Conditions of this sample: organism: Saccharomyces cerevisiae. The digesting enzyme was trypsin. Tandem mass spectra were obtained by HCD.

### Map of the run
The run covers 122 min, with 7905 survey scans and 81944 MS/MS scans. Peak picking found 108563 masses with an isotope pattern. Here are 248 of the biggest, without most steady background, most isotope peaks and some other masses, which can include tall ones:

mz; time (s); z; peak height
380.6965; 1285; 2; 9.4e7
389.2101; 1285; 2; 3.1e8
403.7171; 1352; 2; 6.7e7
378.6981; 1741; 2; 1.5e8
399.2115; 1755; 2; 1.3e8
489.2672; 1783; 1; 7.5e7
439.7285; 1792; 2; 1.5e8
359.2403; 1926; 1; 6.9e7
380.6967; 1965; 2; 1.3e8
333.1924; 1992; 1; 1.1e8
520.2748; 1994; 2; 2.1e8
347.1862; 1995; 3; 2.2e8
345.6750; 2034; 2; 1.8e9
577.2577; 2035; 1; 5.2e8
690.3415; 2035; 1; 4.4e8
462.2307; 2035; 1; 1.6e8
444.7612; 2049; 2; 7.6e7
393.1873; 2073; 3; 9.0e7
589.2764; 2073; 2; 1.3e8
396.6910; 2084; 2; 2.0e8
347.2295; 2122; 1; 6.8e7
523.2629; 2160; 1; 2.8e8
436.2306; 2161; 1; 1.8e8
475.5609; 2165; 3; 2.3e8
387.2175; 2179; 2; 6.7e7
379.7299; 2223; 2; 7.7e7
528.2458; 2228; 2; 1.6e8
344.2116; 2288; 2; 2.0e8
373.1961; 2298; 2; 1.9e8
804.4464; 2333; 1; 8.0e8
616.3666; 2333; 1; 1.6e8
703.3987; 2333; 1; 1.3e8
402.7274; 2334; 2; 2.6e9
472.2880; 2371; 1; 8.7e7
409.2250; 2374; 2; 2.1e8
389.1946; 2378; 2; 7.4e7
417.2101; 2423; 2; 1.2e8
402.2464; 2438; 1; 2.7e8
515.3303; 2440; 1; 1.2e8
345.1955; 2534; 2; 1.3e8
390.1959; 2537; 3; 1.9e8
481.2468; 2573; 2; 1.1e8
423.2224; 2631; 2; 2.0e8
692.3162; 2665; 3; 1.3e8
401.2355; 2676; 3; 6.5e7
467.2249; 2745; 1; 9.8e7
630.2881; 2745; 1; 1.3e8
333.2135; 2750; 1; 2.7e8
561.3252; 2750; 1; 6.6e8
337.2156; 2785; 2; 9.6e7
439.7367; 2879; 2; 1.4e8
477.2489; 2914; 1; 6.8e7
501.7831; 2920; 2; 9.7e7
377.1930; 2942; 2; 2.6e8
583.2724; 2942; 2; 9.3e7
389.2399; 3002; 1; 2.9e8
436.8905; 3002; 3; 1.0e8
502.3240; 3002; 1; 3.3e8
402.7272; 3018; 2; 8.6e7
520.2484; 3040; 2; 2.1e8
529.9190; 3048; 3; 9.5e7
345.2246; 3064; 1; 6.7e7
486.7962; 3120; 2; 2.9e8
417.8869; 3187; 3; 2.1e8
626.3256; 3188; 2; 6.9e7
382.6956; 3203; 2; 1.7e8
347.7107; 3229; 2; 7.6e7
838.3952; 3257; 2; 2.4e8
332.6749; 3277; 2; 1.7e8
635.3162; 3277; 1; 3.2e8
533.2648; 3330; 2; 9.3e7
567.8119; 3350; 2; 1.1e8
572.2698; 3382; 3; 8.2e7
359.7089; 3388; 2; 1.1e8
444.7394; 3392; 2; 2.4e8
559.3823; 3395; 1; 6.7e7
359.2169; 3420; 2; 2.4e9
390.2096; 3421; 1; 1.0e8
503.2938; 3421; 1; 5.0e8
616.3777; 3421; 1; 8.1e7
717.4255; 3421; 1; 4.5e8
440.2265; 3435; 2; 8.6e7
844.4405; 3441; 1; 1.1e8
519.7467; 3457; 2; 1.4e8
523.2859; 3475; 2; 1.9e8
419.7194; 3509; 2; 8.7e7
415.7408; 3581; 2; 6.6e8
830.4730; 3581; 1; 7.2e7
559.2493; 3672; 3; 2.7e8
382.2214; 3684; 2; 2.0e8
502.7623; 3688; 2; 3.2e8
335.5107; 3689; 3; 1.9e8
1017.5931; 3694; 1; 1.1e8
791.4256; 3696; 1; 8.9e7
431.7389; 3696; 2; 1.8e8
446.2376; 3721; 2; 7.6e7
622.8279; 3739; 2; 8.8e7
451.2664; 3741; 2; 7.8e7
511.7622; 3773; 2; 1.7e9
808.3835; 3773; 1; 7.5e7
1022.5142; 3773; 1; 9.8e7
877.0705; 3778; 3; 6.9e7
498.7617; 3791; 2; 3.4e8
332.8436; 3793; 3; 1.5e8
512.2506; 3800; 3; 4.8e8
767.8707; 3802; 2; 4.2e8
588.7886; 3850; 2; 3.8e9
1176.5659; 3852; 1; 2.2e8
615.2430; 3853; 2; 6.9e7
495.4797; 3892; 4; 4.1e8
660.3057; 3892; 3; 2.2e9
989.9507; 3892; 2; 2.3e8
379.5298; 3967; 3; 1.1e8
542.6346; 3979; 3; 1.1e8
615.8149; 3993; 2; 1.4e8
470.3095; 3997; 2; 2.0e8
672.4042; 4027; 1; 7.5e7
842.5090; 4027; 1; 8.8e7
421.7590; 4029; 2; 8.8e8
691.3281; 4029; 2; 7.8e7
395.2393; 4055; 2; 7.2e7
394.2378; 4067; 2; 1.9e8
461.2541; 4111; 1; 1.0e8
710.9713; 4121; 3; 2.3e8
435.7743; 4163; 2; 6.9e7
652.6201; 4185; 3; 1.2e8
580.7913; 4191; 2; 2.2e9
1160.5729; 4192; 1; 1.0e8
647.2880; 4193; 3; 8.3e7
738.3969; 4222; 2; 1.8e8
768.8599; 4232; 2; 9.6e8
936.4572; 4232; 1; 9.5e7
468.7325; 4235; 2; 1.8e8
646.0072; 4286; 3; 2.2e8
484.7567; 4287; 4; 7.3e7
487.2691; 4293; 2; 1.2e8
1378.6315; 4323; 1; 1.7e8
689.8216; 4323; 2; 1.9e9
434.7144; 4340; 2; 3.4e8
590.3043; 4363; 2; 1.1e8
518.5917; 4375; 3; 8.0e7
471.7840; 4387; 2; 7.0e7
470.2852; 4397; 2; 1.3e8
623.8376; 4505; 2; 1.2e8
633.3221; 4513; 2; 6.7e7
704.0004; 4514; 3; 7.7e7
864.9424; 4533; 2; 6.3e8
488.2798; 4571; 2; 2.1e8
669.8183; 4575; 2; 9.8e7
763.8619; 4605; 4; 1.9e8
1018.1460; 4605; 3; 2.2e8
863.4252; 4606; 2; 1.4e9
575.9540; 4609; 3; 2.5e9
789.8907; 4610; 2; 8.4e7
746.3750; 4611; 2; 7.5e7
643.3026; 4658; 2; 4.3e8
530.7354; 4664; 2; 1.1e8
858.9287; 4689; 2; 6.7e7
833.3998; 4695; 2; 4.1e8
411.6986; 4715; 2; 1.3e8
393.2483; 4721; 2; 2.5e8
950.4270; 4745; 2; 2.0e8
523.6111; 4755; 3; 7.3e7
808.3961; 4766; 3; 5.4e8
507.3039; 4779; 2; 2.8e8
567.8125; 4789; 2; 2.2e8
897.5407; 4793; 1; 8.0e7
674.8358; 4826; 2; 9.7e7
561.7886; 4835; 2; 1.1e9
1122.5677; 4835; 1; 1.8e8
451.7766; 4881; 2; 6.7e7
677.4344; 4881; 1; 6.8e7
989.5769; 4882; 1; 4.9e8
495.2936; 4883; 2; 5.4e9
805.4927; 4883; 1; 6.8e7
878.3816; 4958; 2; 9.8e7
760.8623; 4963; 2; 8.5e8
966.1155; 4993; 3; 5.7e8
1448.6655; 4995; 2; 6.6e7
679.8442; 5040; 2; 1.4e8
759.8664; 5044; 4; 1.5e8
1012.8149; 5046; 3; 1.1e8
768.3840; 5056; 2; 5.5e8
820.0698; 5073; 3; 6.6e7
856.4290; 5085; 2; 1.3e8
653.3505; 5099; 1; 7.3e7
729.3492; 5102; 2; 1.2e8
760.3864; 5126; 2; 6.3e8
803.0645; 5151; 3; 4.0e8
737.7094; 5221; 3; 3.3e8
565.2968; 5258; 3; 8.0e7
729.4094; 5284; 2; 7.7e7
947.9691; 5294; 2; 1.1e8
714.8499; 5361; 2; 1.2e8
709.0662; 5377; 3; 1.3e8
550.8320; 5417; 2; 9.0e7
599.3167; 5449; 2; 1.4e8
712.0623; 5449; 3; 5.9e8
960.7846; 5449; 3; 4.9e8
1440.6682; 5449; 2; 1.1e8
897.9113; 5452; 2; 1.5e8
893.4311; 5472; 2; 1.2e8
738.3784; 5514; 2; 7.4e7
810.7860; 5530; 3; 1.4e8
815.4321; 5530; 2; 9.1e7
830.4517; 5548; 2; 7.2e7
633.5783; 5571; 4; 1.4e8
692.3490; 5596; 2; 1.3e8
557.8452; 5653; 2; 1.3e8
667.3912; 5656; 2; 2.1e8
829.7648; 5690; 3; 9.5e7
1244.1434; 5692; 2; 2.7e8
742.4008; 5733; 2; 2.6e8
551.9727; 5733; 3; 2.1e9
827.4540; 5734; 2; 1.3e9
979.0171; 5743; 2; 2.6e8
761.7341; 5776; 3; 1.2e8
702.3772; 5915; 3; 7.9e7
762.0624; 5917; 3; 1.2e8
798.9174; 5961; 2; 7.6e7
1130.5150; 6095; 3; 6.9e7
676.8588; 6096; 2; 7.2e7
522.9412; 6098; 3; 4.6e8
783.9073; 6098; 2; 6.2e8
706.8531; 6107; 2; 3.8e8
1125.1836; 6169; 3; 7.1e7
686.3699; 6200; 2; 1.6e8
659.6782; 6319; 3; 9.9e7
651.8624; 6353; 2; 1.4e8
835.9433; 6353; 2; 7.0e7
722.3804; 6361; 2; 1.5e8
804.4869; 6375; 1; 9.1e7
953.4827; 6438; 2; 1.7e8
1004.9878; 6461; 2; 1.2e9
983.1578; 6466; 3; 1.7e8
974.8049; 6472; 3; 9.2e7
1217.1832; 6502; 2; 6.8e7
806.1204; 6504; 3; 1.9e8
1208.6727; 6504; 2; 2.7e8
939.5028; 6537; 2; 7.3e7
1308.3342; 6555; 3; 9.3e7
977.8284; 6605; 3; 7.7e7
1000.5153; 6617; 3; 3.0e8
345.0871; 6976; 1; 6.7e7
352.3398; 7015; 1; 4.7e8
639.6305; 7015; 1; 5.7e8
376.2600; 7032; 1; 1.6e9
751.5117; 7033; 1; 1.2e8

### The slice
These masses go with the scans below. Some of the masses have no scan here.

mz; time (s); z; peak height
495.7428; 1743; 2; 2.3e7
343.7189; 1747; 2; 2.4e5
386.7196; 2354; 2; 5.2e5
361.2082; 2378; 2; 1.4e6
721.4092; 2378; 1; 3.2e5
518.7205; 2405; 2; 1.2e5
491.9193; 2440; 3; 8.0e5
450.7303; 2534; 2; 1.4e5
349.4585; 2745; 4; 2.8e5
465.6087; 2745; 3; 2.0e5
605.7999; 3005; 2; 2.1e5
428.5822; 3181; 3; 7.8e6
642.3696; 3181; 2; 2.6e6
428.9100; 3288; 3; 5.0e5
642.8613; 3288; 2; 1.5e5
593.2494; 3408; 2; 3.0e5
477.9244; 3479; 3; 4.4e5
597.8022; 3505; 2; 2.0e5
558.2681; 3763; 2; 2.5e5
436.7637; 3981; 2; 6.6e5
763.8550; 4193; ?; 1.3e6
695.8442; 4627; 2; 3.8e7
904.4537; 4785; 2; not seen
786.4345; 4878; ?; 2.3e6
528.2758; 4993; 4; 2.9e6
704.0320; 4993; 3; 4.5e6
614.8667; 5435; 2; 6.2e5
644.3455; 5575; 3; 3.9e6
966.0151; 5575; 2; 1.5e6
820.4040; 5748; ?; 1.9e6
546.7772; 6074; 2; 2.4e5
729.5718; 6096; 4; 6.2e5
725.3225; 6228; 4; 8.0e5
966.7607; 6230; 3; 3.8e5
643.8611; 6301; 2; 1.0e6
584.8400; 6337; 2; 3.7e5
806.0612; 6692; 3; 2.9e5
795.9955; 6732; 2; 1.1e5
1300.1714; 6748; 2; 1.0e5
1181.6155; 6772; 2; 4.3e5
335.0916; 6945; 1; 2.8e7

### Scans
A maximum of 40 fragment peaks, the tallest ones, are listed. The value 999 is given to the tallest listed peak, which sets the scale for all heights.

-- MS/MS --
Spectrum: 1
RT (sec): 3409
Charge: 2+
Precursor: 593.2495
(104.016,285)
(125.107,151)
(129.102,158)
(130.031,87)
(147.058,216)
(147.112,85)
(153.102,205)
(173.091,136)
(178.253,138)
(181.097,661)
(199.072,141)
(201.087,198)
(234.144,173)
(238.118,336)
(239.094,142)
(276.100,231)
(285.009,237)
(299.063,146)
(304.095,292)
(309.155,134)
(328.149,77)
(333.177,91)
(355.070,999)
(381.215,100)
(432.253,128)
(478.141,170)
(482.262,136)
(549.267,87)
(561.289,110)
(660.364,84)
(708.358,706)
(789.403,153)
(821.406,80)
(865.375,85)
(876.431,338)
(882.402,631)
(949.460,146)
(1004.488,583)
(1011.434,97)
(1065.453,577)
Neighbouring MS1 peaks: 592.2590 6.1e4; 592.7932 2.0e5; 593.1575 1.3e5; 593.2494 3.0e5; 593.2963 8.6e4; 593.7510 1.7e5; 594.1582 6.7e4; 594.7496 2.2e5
Peak assignments:
y1 +K: 147.112
y2 +S: 234.144
y3 +F: 381.215
y4 +T: 482.262
y6 +PE: 708.358
y7 +C[+71.0371]: 882.402
y8 +E: 1011.434
b2 +C[+71.0371]E: 304.095
b3 +C[+71.0371]: 478.141
y1-18: 129.102
y7-17: 865.375
a1: 147.058
a2: 276.100
int(PET): 328.149
Top candidate: C[+71.0371]EC[+71.0371]PETFSK
Assignment confidence: high

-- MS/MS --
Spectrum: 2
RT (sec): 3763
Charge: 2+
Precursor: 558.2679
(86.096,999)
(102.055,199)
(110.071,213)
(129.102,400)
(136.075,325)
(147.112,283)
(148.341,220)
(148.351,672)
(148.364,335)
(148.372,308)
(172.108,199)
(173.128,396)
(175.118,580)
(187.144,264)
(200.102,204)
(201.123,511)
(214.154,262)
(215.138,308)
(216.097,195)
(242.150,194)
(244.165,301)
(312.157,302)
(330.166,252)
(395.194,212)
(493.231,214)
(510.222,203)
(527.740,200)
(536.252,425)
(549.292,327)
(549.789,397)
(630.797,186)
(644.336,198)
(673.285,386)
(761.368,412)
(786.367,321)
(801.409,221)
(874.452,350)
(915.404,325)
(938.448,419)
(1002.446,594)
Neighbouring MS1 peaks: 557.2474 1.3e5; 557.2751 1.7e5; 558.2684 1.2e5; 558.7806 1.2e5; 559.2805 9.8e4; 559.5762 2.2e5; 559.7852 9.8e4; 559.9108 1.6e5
Peak assignments:
y1 +K: 147.112
y3 +TM(+15.99): 395.194
y4 +D: 510.222
y5 +Y: 673.285
y6 +L: 786.367
y7 +E: 915.404
y8 +S: 1002.446
b2 +IS: 201.123
b3 +E: 330.166
y1-18: 129.102
y8-64: 938.448
b3-18: 312.157
a2: 173.128
int(SELY): 493.231
imm L/I: 86.096
imm E: 102.055
imm Y: 136.075
Top candidate: ISELYDTM(+15.99)K
Assignment confidence: very high

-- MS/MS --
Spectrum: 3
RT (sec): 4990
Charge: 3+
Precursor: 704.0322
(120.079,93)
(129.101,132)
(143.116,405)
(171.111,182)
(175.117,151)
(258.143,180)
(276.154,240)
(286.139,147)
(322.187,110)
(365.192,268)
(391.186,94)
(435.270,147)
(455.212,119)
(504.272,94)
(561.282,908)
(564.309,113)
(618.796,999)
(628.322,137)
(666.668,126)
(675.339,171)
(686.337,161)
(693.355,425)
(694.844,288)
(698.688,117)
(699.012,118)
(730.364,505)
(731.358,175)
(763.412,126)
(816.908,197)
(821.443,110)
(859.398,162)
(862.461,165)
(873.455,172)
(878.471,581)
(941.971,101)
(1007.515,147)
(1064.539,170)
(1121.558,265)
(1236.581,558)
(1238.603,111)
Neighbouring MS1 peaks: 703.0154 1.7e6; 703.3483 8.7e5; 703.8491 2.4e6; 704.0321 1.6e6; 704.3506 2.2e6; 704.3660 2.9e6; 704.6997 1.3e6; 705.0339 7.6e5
Peak assignments:
y2 +EK: 276.154
y3 +D: 391.186
y4 +I: 504.272
y6 +PE: 730.364
y7 +E: 859.398
y14^2: 816.908
y15^2 +L: 873.455
y16^2 +H: 941.971
y16^3: 628.322
b3 +INH: 365.192
b7: 763.412
b8 +V: 862.461
y1-18: 129.101
y2-18: 258.143
int(GLD): 286.139
int(PEID): 455.212
imm F: 120.079
Top candidate: INHLGLDVFNKEPEIDEK
Assignment confidence: very high

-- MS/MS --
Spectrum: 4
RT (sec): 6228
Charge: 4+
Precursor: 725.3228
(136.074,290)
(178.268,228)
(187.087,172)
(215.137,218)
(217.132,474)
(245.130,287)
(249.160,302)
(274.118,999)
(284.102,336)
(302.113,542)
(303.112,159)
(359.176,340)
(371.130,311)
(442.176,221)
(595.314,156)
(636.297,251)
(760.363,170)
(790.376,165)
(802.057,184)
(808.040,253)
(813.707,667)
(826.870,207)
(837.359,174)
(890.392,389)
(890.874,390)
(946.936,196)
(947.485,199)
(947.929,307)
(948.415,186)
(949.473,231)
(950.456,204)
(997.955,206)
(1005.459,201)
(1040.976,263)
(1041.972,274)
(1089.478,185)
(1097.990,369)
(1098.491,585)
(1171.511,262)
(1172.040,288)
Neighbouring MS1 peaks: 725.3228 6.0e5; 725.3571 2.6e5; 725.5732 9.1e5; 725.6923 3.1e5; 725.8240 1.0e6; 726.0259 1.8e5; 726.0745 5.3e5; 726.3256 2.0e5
Peak assignments:
y6: 790.376
y8 +SQ: 1005.459
y10^2 +HE: 636.297
y14^2: 890.392
y15^2 +I: 946.936
y17^2 +ST: 1040.976
y18^2 +N: 1097.990
y19^2 +F: 1171.511
y20^3 +P: 813.707
b2 +DW: 302.113
y18-17^2: 1089.478
b2-18: 284.102
b3-18: 371.130
b4-18: 442.176
a2: 274.118
int(PF): 245.130
int(PFN): 359.176
y18^2 13C: 1098.491
Top candidate: DWSAPFNSTIEMTFHESQEFHETK
Assignment confidence: high

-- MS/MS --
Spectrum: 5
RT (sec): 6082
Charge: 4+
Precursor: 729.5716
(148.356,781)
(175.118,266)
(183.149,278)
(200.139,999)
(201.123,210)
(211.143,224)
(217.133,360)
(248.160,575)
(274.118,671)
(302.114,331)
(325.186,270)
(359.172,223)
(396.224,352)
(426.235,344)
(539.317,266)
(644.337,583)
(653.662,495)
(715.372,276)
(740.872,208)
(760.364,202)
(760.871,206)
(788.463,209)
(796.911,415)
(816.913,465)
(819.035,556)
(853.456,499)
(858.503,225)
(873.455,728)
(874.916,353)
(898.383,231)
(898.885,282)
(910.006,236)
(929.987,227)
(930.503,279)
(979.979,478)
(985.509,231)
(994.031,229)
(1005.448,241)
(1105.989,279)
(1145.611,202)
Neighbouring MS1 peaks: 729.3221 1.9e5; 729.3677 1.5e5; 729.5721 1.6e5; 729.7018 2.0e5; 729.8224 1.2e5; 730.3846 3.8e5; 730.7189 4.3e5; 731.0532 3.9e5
Peak assignments:
y2 +TK: 248.160
y14^2: 898.383
y18^2: 1105.989
y20^3 +PF: 819.035
b2 +DW: 302.114
a2: 274.118
y14^2 13C: 898.885
Top candidate: DWSAPFNSTIEM(+15.99)TFHESQEFHETK via the M+1 peak
Assignment confidence: moderate

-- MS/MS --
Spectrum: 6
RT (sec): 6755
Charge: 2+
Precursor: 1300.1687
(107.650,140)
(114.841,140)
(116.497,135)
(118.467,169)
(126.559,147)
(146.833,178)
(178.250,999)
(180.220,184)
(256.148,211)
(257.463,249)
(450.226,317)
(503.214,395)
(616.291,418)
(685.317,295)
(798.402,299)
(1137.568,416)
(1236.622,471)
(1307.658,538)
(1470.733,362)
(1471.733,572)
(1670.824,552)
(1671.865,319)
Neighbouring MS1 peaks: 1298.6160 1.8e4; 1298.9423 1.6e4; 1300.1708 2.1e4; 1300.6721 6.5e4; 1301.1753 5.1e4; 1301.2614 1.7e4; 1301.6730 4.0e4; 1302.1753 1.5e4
Peak assignments:
y4: 450.226
y10: 1137.568
y11 +V: 1236.622
y12 +A: 1307.658
y13 +Y: 1470.733
y15 +SL: 1670.824
b6-18: 685.317
b7-18: 798.402
int(PFEE): 503.214
y13 13C: 1471.733
Top candidate: SIPFEELISLYAVSDVC[+71.0371]LVSSTR
Assignment confidence: high

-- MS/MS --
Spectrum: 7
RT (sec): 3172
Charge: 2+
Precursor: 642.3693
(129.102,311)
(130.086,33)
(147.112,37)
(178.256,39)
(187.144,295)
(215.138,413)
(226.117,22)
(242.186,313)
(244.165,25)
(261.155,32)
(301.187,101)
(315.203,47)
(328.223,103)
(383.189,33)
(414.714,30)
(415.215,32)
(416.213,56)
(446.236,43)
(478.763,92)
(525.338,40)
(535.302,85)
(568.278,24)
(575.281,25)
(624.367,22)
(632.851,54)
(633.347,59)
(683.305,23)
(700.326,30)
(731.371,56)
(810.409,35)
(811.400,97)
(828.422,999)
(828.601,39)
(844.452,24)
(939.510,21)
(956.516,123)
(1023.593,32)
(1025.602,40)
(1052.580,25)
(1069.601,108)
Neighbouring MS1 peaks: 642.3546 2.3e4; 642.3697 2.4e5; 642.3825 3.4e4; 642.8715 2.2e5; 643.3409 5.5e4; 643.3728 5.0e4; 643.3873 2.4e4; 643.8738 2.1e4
Peak assignments:
y1 +K: 147.112
y2 +N: 261.155
y4 +AN: 446.236
y5 +E: 575.281
y7 +GV: 731.371
y8 +P: 828.422
y8^2: 414.714
y9 +K: 956.516
y9^2: 478.763
y10 +L: 1069.601
y10^2: 535.302
b2 +TI: 215.138
b3 +L: 328.223
b10: 1023.593
y1-18: 129.102
y1-17: 130.086
y8-18: 810.409
y8-17: 811.400
y10-17: 1052.580
a2: 187.144
int(LK): 242.186
Top candidate: TILKPGVEANNK
Assignment confidence: very high

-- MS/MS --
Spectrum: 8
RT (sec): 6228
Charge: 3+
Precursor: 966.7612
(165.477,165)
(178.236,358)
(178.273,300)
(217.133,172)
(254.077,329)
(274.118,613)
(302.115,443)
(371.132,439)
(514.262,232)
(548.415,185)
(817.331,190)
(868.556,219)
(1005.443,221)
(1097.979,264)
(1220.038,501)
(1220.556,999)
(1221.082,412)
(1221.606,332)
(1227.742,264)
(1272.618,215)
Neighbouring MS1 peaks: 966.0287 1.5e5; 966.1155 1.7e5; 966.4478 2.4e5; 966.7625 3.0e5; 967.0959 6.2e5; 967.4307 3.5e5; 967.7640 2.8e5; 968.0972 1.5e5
Peak assignments:
y4: 514.262
y18^2: 1097.979
y20^2 +PF: 1220.038
b2 +DW: 302.115
b3-18: 371.132
a2: 274.118
Top candidate: DWSAPFNSTIEMTFHESQEFHETK
Assignment confidence: low

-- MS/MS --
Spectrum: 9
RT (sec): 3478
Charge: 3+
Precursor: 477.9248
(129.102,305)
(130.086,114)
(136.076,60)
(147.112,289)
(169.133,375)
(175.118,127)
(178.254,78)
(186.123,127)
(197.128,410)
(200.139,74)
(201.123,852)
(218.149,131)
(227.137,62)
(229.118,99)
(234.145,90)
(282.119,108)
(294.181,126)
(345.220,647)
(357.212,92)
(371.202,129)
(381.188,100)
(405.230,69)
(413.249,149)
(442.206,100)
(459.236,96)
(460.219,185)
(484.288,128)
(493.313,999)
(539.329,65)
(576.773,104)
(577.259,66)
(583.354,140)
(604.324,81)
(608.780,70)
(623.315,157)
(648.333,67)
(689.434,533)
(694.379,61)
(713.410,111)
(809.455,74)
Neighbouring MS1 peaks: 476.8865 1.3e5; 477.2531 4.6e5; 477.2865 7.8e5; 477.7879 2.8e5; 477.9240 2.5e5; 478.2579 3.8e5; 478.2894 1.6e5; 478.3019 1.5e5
Peak assignments:
y1 +K: 147.112
y2 +S: 234.145
y3 +H: 371.202
y4 +I: 484.288
y5 +V: 583.354
y7 +PE: 809.455
y7^2: 405.230
b3 +GSH: 282.119
b4 +V: 381.188
b6 +LE: 623.315
y1-18: 129.102
y1-17: 130.086
Top candidate: GSHVLEPEVIHSK
Assignment confidence: very high

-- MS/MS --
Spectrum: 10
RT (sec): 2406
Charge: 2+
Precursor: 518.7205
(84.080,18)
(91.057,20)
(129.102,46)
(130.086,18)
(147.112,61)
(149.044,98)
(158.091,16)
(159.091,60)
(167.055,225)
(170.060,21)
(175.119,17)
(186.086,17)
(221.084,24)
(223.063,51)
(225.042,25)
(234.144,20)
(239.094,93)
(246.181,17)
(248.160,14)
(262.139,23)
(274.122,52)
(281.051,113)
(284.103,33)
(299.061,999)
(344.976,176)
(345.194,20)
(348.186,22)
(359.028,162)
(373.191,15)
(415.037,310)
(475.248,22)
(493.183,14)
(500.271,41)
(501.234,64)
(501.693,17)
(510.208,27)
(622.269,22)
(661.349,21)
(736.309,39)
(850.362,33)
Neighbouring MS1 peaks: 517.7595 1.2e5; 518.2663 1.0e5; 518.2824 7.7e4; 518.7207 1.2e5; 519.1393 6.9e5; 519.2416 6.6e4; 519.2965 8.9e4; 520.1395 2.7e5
Peak assignments:
y1 +K: 147.112
y2 +S: 234.144
y6: 622.269
y7 +N: 736.309
y8 +N: 850.362
y1-18: 129.102
y1-17: 130.086
y5-18^2: 274.122
b2-17: 284.103
precursor-17^2: 510.208
imm K-17: 84.080
imm W: 159.091
Top candidate: WNNGSDESK
Assignment confidence: high

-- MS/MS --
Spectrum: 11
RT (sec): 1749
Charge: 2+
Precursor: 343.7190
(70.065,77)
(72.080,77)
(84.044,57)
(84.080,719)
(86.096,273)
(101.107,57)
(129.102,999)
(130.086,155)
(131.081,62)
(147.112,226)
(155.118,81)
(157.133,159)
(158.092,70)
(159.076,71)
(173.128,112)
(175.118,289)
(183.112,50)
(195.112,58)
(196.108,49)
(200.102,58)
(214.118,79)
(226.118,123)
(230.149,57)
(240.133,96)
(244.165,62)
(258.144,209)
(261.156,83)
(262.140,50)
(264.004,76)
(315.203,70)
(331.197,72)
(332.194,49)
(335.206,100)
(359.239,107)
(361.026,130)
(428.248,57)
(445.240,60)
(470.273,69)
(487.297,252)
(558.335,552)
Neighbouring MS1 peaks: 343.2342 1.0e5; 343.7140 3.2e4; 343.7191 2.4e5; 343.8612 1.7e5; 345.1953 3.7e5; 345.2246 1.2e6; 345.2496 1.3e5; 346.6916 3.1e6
Peak assignments:
y1 +R: 175.118
y3 +LA: 359.239
y5 +AG: 487.297
y6 +A: 558.335
y1-17: 158.092
y5-17: 470.273
b2-17: 183.112
a1: 101.107
precursor-17^2: 335.206
int(AAG): 200.102
imm K-17: 84.080
imm L/I: 86.096
Top candidate: KAAGLAR
Assignment confidence: high

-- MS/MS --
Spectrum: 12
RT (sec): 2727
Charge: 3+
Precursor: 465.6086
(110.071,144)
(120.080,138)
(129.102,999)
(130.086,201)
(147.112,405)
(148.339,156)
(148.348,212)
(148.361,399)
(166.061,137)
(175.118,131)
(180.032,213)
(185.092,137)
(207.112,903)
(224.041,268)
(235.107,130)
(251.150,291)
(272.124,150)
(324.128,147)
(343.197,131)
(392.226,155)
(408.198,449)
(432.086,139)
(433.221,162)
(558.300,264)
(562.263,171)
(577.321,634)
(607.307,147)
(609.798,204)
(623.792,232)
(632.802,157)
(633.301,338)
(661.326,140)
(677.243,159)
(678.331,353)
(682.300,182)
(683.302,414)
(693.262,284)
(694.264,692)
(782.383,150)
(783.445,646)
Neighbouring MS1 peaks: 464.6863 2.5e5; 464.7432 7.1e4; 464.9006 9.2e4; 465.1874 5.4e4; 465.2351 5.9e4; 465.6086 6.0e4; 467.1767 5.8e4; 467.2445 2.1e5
Peak assignments:
y1 +R: 175.118
y5: 558.300
y7 +PK: 783.445
y7^2: 392.226
y11^2: 577.321
Top candidate: LKPSSVPKPSQAR
Assignment confidence: high

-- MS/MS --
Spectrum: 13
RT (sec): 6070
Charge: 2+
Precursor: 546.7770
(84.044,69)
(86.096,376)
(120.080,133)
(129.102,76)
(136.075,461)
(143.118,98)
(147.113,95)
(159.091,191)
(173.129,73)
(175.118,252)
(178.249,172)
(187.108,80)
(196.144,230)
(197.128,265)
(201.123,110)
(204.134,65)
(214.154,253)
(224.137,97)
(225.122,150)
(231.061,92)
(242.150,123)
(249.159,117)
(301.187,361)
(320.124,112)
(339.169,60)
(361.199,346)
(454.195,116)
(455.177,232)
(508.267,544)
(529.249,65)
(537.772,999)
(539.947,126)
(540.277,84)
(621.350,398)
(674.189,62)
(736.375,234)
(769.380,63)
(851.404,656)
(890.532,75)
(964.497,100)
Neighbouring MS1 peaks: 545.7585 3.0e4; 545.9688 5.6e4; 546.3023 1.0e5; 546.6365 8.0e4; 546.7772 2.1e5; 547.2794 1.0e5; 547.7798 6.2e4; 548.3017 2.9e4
Peak assignments:
y1 +R: 175.118
y2 +W: 361.199
y3 +F: 508.267
y4 +L: 621.350
y5 +D: 736.375
y6 +D: 851.404
y7 +L: 964.497
b2 +QL: 242.150
b2-18: 224.137
b2-17: 225.122
b3-18: 339.169
b4-18: 454.195
b4-17: 455.177
a2: 214.154
precursor-18^2: 537.772
int(DD): 231.061
imm Q-17: 84.044
imm L/I: 86.096
imm F: 120.080
imm W: 159.091
Top candidate: QLDDLFWR
Assignment confidence: very high

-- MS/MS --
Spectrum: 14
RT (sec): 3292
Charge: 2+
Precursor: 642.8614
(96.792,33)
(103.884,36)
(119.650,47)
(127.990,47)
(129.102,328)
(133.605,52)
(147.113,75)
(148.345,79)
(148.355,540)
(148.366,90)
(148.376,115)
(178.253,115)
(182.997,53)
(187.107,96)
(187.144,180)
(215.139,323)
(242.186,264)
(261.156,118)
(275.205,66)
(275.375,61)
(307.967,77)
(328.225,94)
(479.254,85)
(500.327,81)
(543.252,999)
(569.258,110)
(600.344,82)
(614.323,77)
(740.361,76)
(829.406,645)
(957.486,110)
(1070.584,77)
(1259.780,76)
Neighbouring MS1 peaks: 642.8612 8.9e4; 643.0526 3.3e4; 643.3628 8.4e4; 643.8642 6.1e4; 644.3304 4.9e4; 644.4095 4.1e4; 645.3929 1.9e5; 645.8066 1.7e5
Against scan 7, this peptide measures about 0.98 Da heavier. The peaks in common include scan 7's b2, b3, y1 and y2. Shifted by that mass, divided by the ion's charge: scan 7's y8 to 829.406, y9^2 to 479.254, y10 to 1070.584.
Peak assignments:
y1 +K: 147.113
y2 +N: 261.156
y8: 829.406
y9^2 +K: 479.254
y10 +L: 1070.584
b2 +TI: 215.139
b3 +L: 328.225
y1-18: 129.102
a2: 187.144
int(PGVEAN(+0.98)): 569.258
Top candidate: TILKPGVEAN(+0.98)NK
Assignment confidence: low
Alternative assignments: TILKPGVEANN(+0.98)K (very low)
The fragments leave the site open.

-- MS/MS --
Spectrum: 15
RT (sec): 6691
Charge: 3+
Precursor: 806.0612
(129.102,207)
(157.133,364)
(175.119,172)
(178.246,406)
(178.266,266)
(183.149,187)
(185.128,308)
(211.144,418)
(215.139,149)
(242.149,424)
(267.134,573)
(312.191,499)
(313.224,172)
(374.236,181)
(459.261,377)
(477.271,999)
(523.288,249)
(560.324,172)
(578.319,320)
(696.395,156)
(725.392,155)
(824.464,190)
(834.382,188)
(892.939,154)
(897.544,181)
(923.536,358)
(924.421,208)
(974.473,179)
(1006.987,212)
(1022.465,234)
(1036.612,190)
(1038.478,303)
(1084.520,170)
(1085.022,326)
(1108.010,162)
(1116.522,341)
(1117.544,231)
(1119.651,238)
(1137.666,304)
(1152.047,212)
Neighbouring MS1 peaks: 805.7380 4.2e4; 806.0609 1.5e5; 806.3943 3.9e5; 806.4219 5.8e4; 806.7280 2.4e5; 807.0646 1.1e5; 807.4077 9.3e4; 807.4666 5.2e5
Peak assignments: none made
Top candidate: none found

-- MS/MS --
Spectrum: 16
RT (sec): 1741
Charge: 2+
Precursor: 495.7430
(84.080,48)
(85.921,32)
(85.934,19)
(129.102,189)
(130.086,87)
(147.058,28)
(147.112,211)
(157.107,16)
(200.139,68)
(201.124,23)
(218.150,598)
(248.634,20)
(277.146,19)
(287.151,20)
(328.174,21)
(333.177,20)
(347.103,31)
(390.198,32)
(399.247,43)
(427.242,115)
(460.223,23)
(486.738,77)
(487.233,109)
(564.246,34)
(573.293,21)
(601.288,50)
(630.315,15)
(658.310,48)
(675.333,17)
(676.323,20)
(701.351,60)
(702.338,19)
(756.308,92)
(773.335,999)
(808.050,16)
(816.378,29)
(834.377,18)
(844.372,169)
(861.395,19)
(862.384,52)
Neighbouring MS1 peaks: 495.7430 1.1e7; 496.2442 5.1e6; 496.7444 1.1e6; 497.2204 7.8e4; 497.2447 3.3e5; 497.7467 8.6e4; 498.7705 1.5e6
Peak assignments:
y1 +K: 147.112
y2 +A: 218.150
y3 +D: 333.177
y4 +G: 390.198
y5 +C[+71.0371]: 564.246
y8 +GNV: 834.377
b3 +RGN: 328.174
b4 +V: 427.242
b5 +C[+71.0371]: 601.288
b6 +G: 658.310
b7 +D: 773.335
b8 +A: 844.372
y1-18: 129.102
y1-17: 130.086
y2-18: 200.139
y2-17: 201.124
b7-17: 756.308
a4: 399.247
a5: 573.293
a6: 630.315
a8: 816.378
precursor-18^2: 486.738
precursor-17^2: 487.233
int(C[+71.0371]GD): 347.103
imm K-17: 84.080
Top candidate: RGNVC[+71.0371]GDAK
Assignment confidence: high

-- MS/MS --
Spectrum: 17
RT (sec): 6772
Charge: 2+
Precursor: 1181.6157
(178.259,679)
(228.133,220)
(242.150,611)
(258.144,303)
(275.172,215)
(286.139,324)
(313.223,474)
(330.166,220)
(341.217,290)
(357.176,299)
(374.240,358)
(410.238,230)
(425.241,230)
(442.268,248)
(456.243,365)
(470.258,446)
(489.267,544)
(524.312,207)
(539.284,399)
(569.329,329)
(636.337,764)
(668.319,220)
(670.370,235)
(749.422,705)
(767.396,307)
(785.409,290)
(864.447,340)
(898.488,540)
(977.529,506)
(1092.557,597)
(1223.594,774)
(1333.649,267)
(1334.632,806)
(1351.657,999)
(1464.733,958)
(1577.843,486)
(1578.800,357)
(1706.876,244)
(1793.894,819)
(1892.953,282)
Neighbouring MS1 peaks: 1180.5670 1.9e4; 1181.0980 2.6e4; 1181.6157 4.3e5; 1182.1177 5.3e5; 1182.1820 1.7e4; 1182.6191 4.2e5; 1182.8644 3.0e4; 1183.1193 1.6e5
Peak assignments:
y2 +QK: 275.172
y3 +V: 374.240
y4 +D: 489.267
y5 +F: 636.337
y6 +L: 749.422
y7 +D: 864.447
y8 +L: 977.529
y9 +D: 1092.557
y10 +M: 1223.594
y11 +Q: 1351.657
y12 +I: 1464.733
y13 +L: 1577.843
y14 +E: 1706.876
y15 +S: 1793.894
y16 +V: 1892.953
b3 +LAG: 242.150
b4 +V: 341.217
b5 +E: 470.258
b6 +V: 569.329
b8 +SE: 785.409
b9 +L: 898.488
y2-17: 258.144
y11-18: 1333.649
y11-17: 1334.632
b8-18: 767.396
a4: 313.223
a5: 442.268
int(VQ): 228.133
int(GVE): 286.139
int(SEL): 330.166
int(AGVE): 357.176
Top candidate: LAGVEVSELIQMDLDLFDVQK
Assignment confidence: very high

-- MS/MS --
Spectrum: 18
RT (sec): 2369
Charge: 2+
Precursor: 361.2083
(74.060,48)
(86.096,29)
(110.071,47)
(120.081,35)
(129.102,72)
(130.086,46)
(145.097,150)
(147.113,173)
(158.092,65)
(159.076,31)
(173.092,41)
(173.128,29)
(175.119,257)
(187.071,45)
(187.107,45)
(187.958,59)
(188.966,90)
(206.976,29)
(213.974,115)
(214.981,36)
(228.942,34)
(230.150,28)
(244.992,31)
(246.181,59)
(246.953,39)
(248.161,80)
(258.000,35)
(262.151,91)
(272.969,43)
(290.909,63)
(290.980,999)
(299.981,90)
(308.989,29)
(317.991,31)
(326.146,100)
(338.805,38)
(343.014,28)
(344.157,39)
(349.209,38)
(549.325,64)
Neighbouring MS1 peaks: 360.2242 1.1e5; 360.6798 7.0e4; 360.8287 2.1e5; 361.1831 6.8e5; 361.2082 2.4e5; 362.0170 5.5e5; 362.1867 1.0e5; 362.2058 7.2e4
Peak assignments:
y1 +K: 147.113
y2 +T: 248.161
y3 +T: 349.209
y5 +SL: 549.325
b2 +TA: 173.092
y1-18: 129.102
y1-17: 130.086
y2-18: 230.150
a1: 74.060
a2: 145.097
imm L/I: 86.096
Top candidate: TASLTTK
Assignment confidence: high

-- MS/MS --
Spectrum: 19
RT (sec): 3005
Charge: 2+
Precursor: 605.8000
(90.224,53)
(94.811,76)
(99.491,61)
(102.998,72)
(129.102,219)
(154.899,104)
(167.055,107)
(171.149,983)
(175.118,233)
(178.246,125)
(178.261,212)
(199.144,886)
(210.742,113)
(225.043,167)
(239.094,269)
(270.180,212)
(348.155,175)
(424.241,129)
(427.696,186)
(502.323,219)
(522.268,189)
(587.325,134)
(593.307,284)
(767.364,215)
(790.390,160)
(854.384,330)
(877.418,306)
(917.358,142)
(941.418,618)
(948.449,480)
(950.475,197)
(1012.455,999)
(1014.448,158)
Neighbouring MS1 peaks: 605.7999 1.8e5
Peak assignments:
y1 +R: 175.118
y4 +TM[+15.9949]V: 522.268
y5 +A: 593.307
y7 +SC[+71.0371]: 854.384
y7^2: 427.696
y8 +S: 941.418
y9 +A: 1012.455
b2 +VV: 199.144
b3 +A: 270.180
y7-64: 790.390
y8-64: 877.418
a2: 171.149
Top candidate: VVASSC[+71.0371]ATM[+15.9949]VR
Assignment confidence: high

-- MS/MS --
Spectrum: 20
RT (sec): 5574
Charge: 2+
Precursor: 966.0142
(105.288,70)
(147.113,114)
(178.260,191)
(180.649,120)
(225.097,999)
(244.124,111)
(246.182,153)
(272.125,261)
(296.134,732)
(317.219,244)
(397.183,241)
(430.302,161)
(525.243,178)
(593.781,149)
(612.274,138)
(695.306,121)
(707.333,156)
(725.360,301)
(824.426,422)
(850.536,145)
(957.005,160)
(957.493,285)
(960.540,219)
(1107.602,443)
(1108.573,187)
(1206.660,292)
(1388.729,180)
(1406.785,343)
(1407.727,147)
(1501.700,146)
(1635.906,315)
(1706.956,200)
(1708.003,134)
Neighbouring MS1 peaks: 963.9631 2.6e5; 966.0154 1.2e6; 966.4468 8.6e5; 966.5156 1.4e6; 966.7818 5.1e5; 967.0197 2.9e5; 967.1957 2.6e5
Peak assignments:
y1 +K: 147.113
y2 +V: 246.182
y3 +A: 317.219
y4 +L: 430.302
y9: 960.540
y10 +F: 1107.602
y11 +V: 1206.660
y13 +SL: 1406.785
y15 +TQ: 1635.906
y16 +A: 1706.956
b2 +SH: 225.097
b3 +A: 296.134
b4 +T: 397.183
b5 +Q: 525.243
b6 +S: 612.274
b7 +L: 725.360
b8 +V: 824.426
precursor-18^2: 957.005
precursor-17^2: 957.493
Top candidate: SHATQSLVFNTSDILAVK
Assignment confidence: very high

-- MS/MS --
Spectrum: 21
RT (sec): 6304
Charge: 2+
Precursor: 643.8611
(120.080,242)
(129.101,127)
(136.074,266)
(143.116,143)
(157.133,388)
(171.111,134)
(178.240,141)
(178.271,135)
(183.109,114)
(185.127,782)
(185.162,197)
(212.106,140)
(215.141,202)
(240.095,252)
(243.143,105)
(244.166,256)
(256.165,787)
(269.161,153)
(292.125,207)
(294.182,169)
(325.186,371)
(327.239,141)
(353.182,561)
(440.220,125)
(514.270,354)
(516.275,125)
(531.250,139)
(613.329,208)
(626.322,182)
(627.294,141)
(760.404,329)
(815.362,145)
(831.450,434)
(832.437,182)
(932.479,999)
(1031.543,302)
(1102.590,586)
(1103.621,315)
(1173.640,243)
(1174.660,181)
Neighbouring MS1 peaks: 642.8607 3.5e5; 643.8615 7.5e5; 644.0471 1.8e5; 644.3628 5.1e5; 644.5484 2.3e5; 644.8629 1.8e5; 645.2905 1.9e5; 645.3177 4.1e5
Peak assignments:
y2 +FK: 294.182
y4 +GY: 514.270
y5 +V: 613.329
y6 +F: 760.404
y7 +A: 831.450
y8 +T: 932.479
y9 +V: 1031.543
y9^2: 516.275
y10 +A: 1102.590
y11 +A: 1173.640
b2 +IA: 185.127
b3 +A: 256.165
y1-18: 129.101
y3-17: 440.220
a2: 157.133
int(AV-28): 143.116
int(AV): 171.111
imm F: 120.080
imm Y: 136.074
Top candidate: IAAVTAFVGYFK
Assignment confidence: very high

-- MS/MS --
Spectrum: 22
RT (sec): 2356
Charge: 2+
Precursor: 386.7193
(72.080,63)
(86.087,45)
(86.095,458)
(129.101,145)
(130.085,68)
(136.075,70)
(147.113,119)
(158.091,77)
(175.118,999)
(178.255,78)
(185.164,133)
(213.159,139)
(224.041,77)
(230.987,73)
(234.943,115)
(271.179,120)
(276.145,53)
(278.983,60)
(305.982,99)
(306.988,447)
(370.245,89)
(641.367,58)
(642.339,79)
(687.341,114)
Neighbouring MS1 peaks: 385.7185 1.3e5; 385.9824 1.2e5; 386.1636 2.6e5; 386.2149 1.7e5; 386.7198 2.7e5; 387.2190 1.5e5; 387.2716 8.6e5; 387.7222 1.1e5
Peak assignments: none made
Top candidate: unassigned

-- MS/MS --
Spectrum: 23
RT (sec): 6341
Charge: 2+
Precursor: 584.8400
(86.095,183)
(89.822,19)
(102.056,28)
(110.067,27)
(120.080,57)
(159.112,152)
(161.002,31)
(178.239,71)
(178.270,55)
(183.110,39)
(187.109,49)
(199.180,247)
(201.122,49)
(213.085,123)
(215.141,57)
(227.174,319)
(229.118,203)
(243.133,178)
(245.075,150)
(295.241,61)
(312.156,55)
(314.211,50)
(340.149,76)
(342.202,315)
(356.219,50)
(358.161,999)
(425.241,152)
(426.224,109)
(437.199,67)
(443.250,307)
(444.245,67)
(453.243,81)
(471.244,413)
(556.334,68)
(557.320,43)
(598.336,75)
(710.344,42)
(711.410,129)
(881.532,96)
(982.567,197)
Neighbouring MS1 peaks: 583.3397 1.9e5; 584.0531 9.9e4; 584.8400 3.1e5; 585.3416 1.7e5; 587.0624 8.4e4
Peak assignments:
y4: 598.336
y5 +I: 711.410
y5^2: 356.219
y7 +GL: 881.532
y8 +T: 982.567
b2 +SV: 187.109
a2: 159.112
imm L/I: 86.095
imm F: 120.080
Top candidate: SVTGLIFYLR
Assignment confidence: high

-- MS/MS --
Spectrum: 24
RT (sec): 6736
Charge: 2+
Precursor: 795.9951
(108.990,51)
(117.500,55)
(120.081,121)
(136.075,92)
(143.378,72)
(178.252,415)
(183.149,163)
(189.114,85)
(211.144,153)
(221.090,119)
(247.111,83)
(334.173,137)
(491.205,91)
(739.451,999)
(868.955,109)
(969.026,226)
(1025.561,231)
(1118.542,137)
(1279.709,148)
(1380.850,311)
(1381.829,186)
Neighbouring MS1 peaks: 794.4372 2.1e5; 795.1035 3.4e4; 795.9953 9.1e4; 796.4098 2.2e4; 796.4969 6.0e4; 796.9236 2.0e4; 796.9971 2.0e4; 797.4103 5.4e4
Peak assignments:
y12: 1380.850
y13^2 +P: 739.451
b2 +IP: 211.144
a2: 183.149
Top candidate: IPPLQLIEIISNLK
Assignment confidence: low

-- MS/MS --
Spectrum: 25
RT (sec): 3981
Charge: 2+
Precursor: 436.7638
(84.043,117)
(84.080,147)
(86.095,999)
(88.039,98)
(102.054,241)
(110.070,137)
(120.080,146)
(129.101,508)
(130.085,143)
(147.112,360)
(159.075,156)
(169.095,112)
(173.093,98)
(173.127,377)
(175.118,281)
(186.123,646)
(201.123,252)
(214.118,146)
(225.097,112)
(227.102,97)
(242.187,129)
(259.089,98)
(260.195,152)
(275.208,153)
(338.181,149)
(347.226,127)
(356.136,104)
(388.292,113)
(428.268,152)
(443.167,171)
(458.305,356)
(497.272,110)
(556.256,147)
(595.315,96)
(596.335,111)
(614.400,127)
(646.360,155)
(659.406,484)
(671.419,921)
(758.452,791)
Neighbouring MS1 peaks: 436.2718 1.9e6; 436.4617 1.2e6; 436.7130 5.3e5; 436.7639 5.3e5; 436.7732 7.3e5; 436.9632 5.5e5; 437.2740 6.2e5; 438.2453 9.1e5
Peak assignments:
y1 +K: 147.112
y2 +L: 260.195
y3 +S: 347.226
y6 +ALQ: 659.406
b2 +NV: 214.118
y1-18: 129.101
y1-17: 130.085
y2-18: 242.187
b6-18: 595.315
a2: 186.123
imm Q-17: 84.043
imm K-17: 84.080
imm L/I: 86.095
Top candidate: NVALQSLK
Assignment confidence: very high

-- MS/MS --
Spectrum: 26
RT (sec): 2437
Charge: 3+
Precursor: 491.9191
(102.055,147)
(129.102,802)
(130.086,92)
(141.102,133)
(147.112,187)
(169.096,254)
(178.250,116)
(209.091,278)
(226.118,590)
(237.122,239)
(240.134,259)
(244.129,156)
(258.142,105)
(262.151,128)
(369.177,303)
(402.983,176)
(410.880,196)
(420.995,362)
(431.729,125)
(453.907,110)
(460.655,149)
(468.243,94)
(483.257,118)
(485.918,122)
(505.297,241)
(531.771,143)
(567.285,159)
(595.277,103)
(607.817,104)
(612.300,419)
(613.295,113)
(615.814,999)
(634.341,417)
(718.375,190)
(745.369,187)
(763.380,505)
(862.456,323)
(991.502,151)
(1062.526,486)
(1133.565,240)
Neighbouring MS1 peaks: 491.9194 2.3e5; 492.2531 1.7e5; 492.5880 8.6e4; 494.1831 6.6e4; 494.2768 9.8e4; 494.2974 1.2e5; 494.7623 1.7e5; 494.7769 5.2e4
Peak assignments:
y1 +K: 147.112
y4 +TKE: 505.297
y5 +E: 634.341
y6 +E: 763.380
y7 +V: 862.456
y7^2: 431.729
y8 +E: 991.502
y9 +A: 1062.526
y9^2: 531.771
y10 +A: 1133.565
y10^2: 567.285
y11^2 +P: 615.814
y11^3: 410.880
b2 +DK: 244.129
b5 +PAA: 483.257
b6 +E: 612.300
y1-18: 129.102
y1-17: 130.086
y2-18: 258.142
y6-18: 745.369
b2-18: 226.118
b6-17: 595.277
precursor-18^3: 485.918
int(PA-28): 141.102
int(PA): 169.096
int(PAA): 240.134
int(PAAE): 369.177
int(PAAEV): 468.243
imm E: 102.055
Top candidate: DKPAAEVEETKEK
Assignment confidence: very high

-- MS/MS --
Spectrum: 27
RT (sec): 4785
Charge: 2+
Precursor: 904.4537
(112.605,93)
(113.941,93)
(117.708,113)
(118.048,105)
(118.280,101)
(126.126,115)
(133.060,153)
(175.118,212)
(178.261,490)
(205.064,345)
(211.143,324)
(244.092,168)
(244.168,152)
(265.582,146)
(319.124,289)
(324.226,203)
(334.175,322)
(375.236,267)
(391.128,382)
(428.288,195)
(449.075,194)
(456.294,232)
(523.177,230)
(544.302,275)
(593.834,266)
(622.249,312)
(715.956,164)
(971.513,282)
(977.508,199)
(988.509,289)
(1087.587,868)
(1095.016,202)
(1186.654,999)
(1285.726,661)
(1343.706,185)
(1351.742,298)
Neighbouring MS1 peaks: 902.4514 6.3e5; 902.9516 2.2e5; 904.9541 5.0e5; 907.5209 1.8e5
Peak assignments:
y1 +N: 133.060
y3 +GE: 319.124
y5 +GM(+15.99): 523.177
y6 +V: 622.249
b2 +LP: 211.143
b3 +L: 324.226
b11: 988.509
b12 +V: 1087.587
b12^2: 544.302
b13 +V: 1186.654
b13^2: 593.834
b14 +V: 1285.726
y2-18: 244.092
int(GM(+15.99)): 205.064
int(GM(+15.99)GE): 391.128
Top candidate: LPLVGGHEGAGVVVGM(+15.99)GEN
Assignment confidence: high

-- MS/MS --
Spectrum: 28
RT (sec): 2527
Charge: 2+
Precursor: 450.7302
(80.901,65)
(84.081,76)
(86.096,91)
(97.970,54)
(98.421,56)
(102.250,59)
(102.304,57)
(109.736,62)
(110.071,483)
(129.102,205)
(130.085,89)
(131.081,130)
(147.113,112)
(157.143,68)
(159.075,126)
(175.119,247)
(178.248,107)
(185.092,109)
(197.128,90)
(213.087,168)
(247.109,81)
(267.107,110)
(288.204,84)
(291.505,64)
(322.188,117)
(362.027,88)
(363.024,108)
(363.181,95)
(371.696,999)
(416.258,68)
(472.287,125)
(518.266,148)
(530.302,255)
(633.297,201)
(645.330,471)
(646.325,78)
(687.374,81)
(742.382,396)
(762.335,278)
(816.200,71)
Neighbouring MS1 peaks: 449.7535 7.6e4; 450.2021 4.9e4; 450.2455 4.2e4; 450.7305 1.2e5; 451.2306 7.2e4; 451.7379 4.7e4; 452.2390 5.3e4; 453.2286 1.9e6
Peak assignments:
y1 +R: 175.119
y2 +I: 288.204
y3 +Q: 416.258
y4 +N: 530.302
y5 +D: 645.330
y6 +P: 742.382
y6^2: 371.696
b2 +AS: 159.075
y6-17^2: 363.181
a2: 131.081
int(SP): 185.092
int(PD): 213.087
imm L/I: 86.096
Top candidate: ASPDNQIR
Assignment confidence: very high

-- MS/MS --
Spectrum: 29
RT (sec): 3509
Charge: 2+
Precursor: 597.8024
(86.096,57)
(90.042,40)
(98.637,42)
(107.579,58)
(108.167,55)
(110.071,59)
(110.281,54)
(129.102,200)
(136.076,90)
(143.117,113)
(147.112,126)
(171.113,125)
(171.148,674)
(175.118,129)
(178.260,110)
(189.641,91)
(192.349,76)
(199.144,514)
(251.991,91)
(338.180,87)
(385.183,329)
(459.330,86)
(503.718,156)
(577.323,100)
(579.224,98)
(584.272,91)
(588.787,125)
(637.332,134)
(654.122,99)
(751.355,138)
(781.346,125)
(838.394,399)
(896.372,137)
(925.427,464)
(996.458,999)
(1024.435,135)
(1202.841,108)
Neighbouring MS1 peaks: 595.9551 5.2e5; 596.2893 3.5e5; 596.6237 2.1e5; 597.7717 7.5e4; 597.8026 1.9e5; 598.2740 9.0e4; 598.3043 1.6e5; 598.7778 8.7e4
Against scan 19, the neutral mass is about 16.00 Da lighter. Recurring here: that scan's b2 and y1. Moved by the same mass: scan 19's y5 to 577.323, y7 to 838.394, y8 to 925.427, y9 to 996.458.
Peak assignments:
y1 +R: 175.118
y5: 577.323
y6 +C[+71.0371]: 751.355
y7 +S: 838.394
y8 +S: 925.427
y9 +A: 996.458
b2 +VV: 199.144
a2: 171.148
precursor-18^2: 588.787
int(VA-28): 143.117
int(VA): 171.113
Top candidate: VVASSC[+71.0371]ATMVR
Assignment confidence: high

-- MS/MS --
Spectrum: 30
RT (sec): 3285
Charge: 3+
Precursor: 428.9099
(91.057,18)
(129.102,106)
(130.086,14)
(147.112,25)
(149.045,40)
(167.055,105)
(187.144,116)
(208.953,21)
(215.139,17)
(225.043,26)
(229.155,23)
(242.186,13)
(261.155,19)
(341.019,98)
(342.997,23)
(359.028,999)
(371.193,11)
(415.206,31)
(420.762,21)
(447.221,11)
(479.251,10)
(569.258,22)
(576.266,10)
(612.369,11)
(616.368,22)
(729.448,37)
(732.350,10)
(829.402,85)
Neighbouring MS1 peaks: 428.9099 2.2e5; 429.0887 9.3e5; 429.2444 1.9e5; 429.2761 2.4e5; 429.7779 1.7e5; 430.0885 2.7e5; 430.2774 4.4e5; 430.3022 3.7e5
Relative to scan 7, the neutral mass is about 0.98 Da heavier. Shared peaks include that scan's b2, y1 and y2. Shifted by that mass, divided by the ion's charge: that scan's y4 to 447.221, y5 to 576.266, y7 to 732.350, y8 to 829.402, y8^2 to 415.206.
Peak assignments:
y1 +K: 147.112
y2 +N: 261.155
y4 +AN(+0.98): 447.221
y5 +E: 576.266
y7 +GV: 732.350
y8 +P: 829.402
y8^2: 415.206
y9^2 +K: 479.251
b2 +TI: 215.139
y1-18: 129.102
y1-17: 130.086
a2: 187.144
Top candidate: TILKPGVEAN(+0.98)NK
Assignment confidence: high
Alternative assignments: TILKPGVEANN(+0.98)K (very low)
The fragments leave the site open.

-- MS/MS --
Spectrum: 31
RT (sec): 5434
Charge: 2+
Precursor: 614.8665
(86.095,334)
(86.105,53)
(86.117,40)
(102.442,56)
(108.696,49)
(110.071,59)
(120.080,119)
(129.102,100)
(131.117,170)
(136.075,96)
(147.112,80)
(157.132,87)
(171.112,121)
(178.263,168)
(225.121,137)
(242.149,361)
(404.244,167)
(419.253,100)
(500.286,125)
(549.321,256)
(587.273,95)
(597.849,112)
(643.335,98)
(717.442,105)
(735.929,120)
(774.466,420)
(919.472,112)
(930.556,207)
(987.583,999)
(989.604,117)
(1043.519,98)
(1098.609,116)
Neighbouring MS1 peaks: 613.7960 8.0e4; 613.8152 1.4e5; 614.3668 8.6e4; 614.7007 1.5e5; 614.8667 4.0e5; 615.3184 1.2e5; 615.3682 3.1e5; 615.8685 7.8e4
Peak assignments:
y1 +K: 147.112
y4 +SGI: 404.244
y7 +SLI: 717.442
y8 +G: 774.466
y10 +GV: 930.556
y11 +G: 987.583
b2 +LQ: 242.149
y1-18: 129.102
y12-17: 1098.609
y12-18^2: 549.321
b2-17: 225.121
int(GI): 171.112
imm L/I: 86.095
Top candidate: LQGGVGSLISGIK
Assignment confidence: very high

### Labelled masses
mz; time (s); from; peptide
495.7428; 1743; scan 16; RGNVC[+71.0371]GDAK
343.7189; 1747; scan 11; KAAGLAR
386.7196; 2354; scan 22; unlabelled
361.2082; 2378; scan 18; TASLTTK
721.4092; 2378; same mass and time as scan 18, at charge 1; TASLTTK
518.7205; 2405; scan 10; WNNGSDESK
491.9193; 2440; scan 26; DKPAAEVEETKEK
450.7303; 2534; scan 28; ASPDNQIR
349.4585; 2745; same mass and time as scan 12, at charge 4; LKPSSVPKPSQAR
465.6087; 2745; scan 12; LKPSSVPKPSQAR
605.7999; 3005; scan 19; VVASSC[+71.0371]ATM[+15.9949]VR
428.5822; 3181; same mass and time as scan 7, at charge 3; TILKPGVEANNK
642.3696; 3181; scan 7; TILKPGVEANNK
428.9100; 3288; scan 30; TILKPGVEAN(+0.98)NK (site uncertain)
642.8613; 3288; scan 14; TILKPGVEAN(+0.98)NK (uncertain)
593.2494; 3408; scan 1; C[+71.0371]EC[+71.0371]PETFSK
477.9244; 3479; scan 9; GSHVLEPEVIHSK
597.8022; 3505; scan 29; VVASSC[+71.0371]ATMVR
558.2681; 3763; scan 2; ISELYDTM(+15.99)K
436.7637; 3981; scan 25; NVALQSLK
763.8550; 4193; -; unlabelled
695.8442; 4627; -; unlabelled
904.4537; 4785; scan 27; LPLVGGHEGAGVVVGM(+15.99)GEN
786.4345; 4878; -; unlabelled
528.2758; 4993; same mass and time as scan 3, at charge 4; INHLGLDVFNKEPEIDEK
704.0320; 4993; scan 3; INHLGLDVFNKEPEIDEK
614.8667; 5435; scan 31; LQGGVGSLISGIK
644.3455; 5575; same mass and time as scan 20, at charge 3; SHATQSLVFNTSDILAVK
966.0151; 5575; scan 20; SHATQSLVFNTSDILAVK
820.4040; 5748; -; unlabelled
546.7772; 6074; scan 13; QLDDLFWR
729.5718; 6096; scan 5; DWSAPFNSTIEM(+15.99)TFHESQEFHETK via the M+1 peak (uncertain)
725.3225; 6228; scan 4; DWSAPFNSTIEMTFHESQEFHETK
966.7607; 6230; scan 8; DWSAPFNSTIEMTFHESQEFHETK (uncertain)
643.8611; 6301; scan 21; IAAVTAFVGYFK
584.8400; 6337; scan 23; SVTGLIFYLR
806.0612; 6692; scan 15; unlabelled
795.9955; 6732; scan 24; IPPLQLIEIISNLK (uncertain)
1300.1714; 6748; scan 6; SIPFEELISLYAVSDVC[+71.0371]LVSSTR
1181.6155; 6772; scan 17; LAGVEVSELIQMDLDLFDVQK
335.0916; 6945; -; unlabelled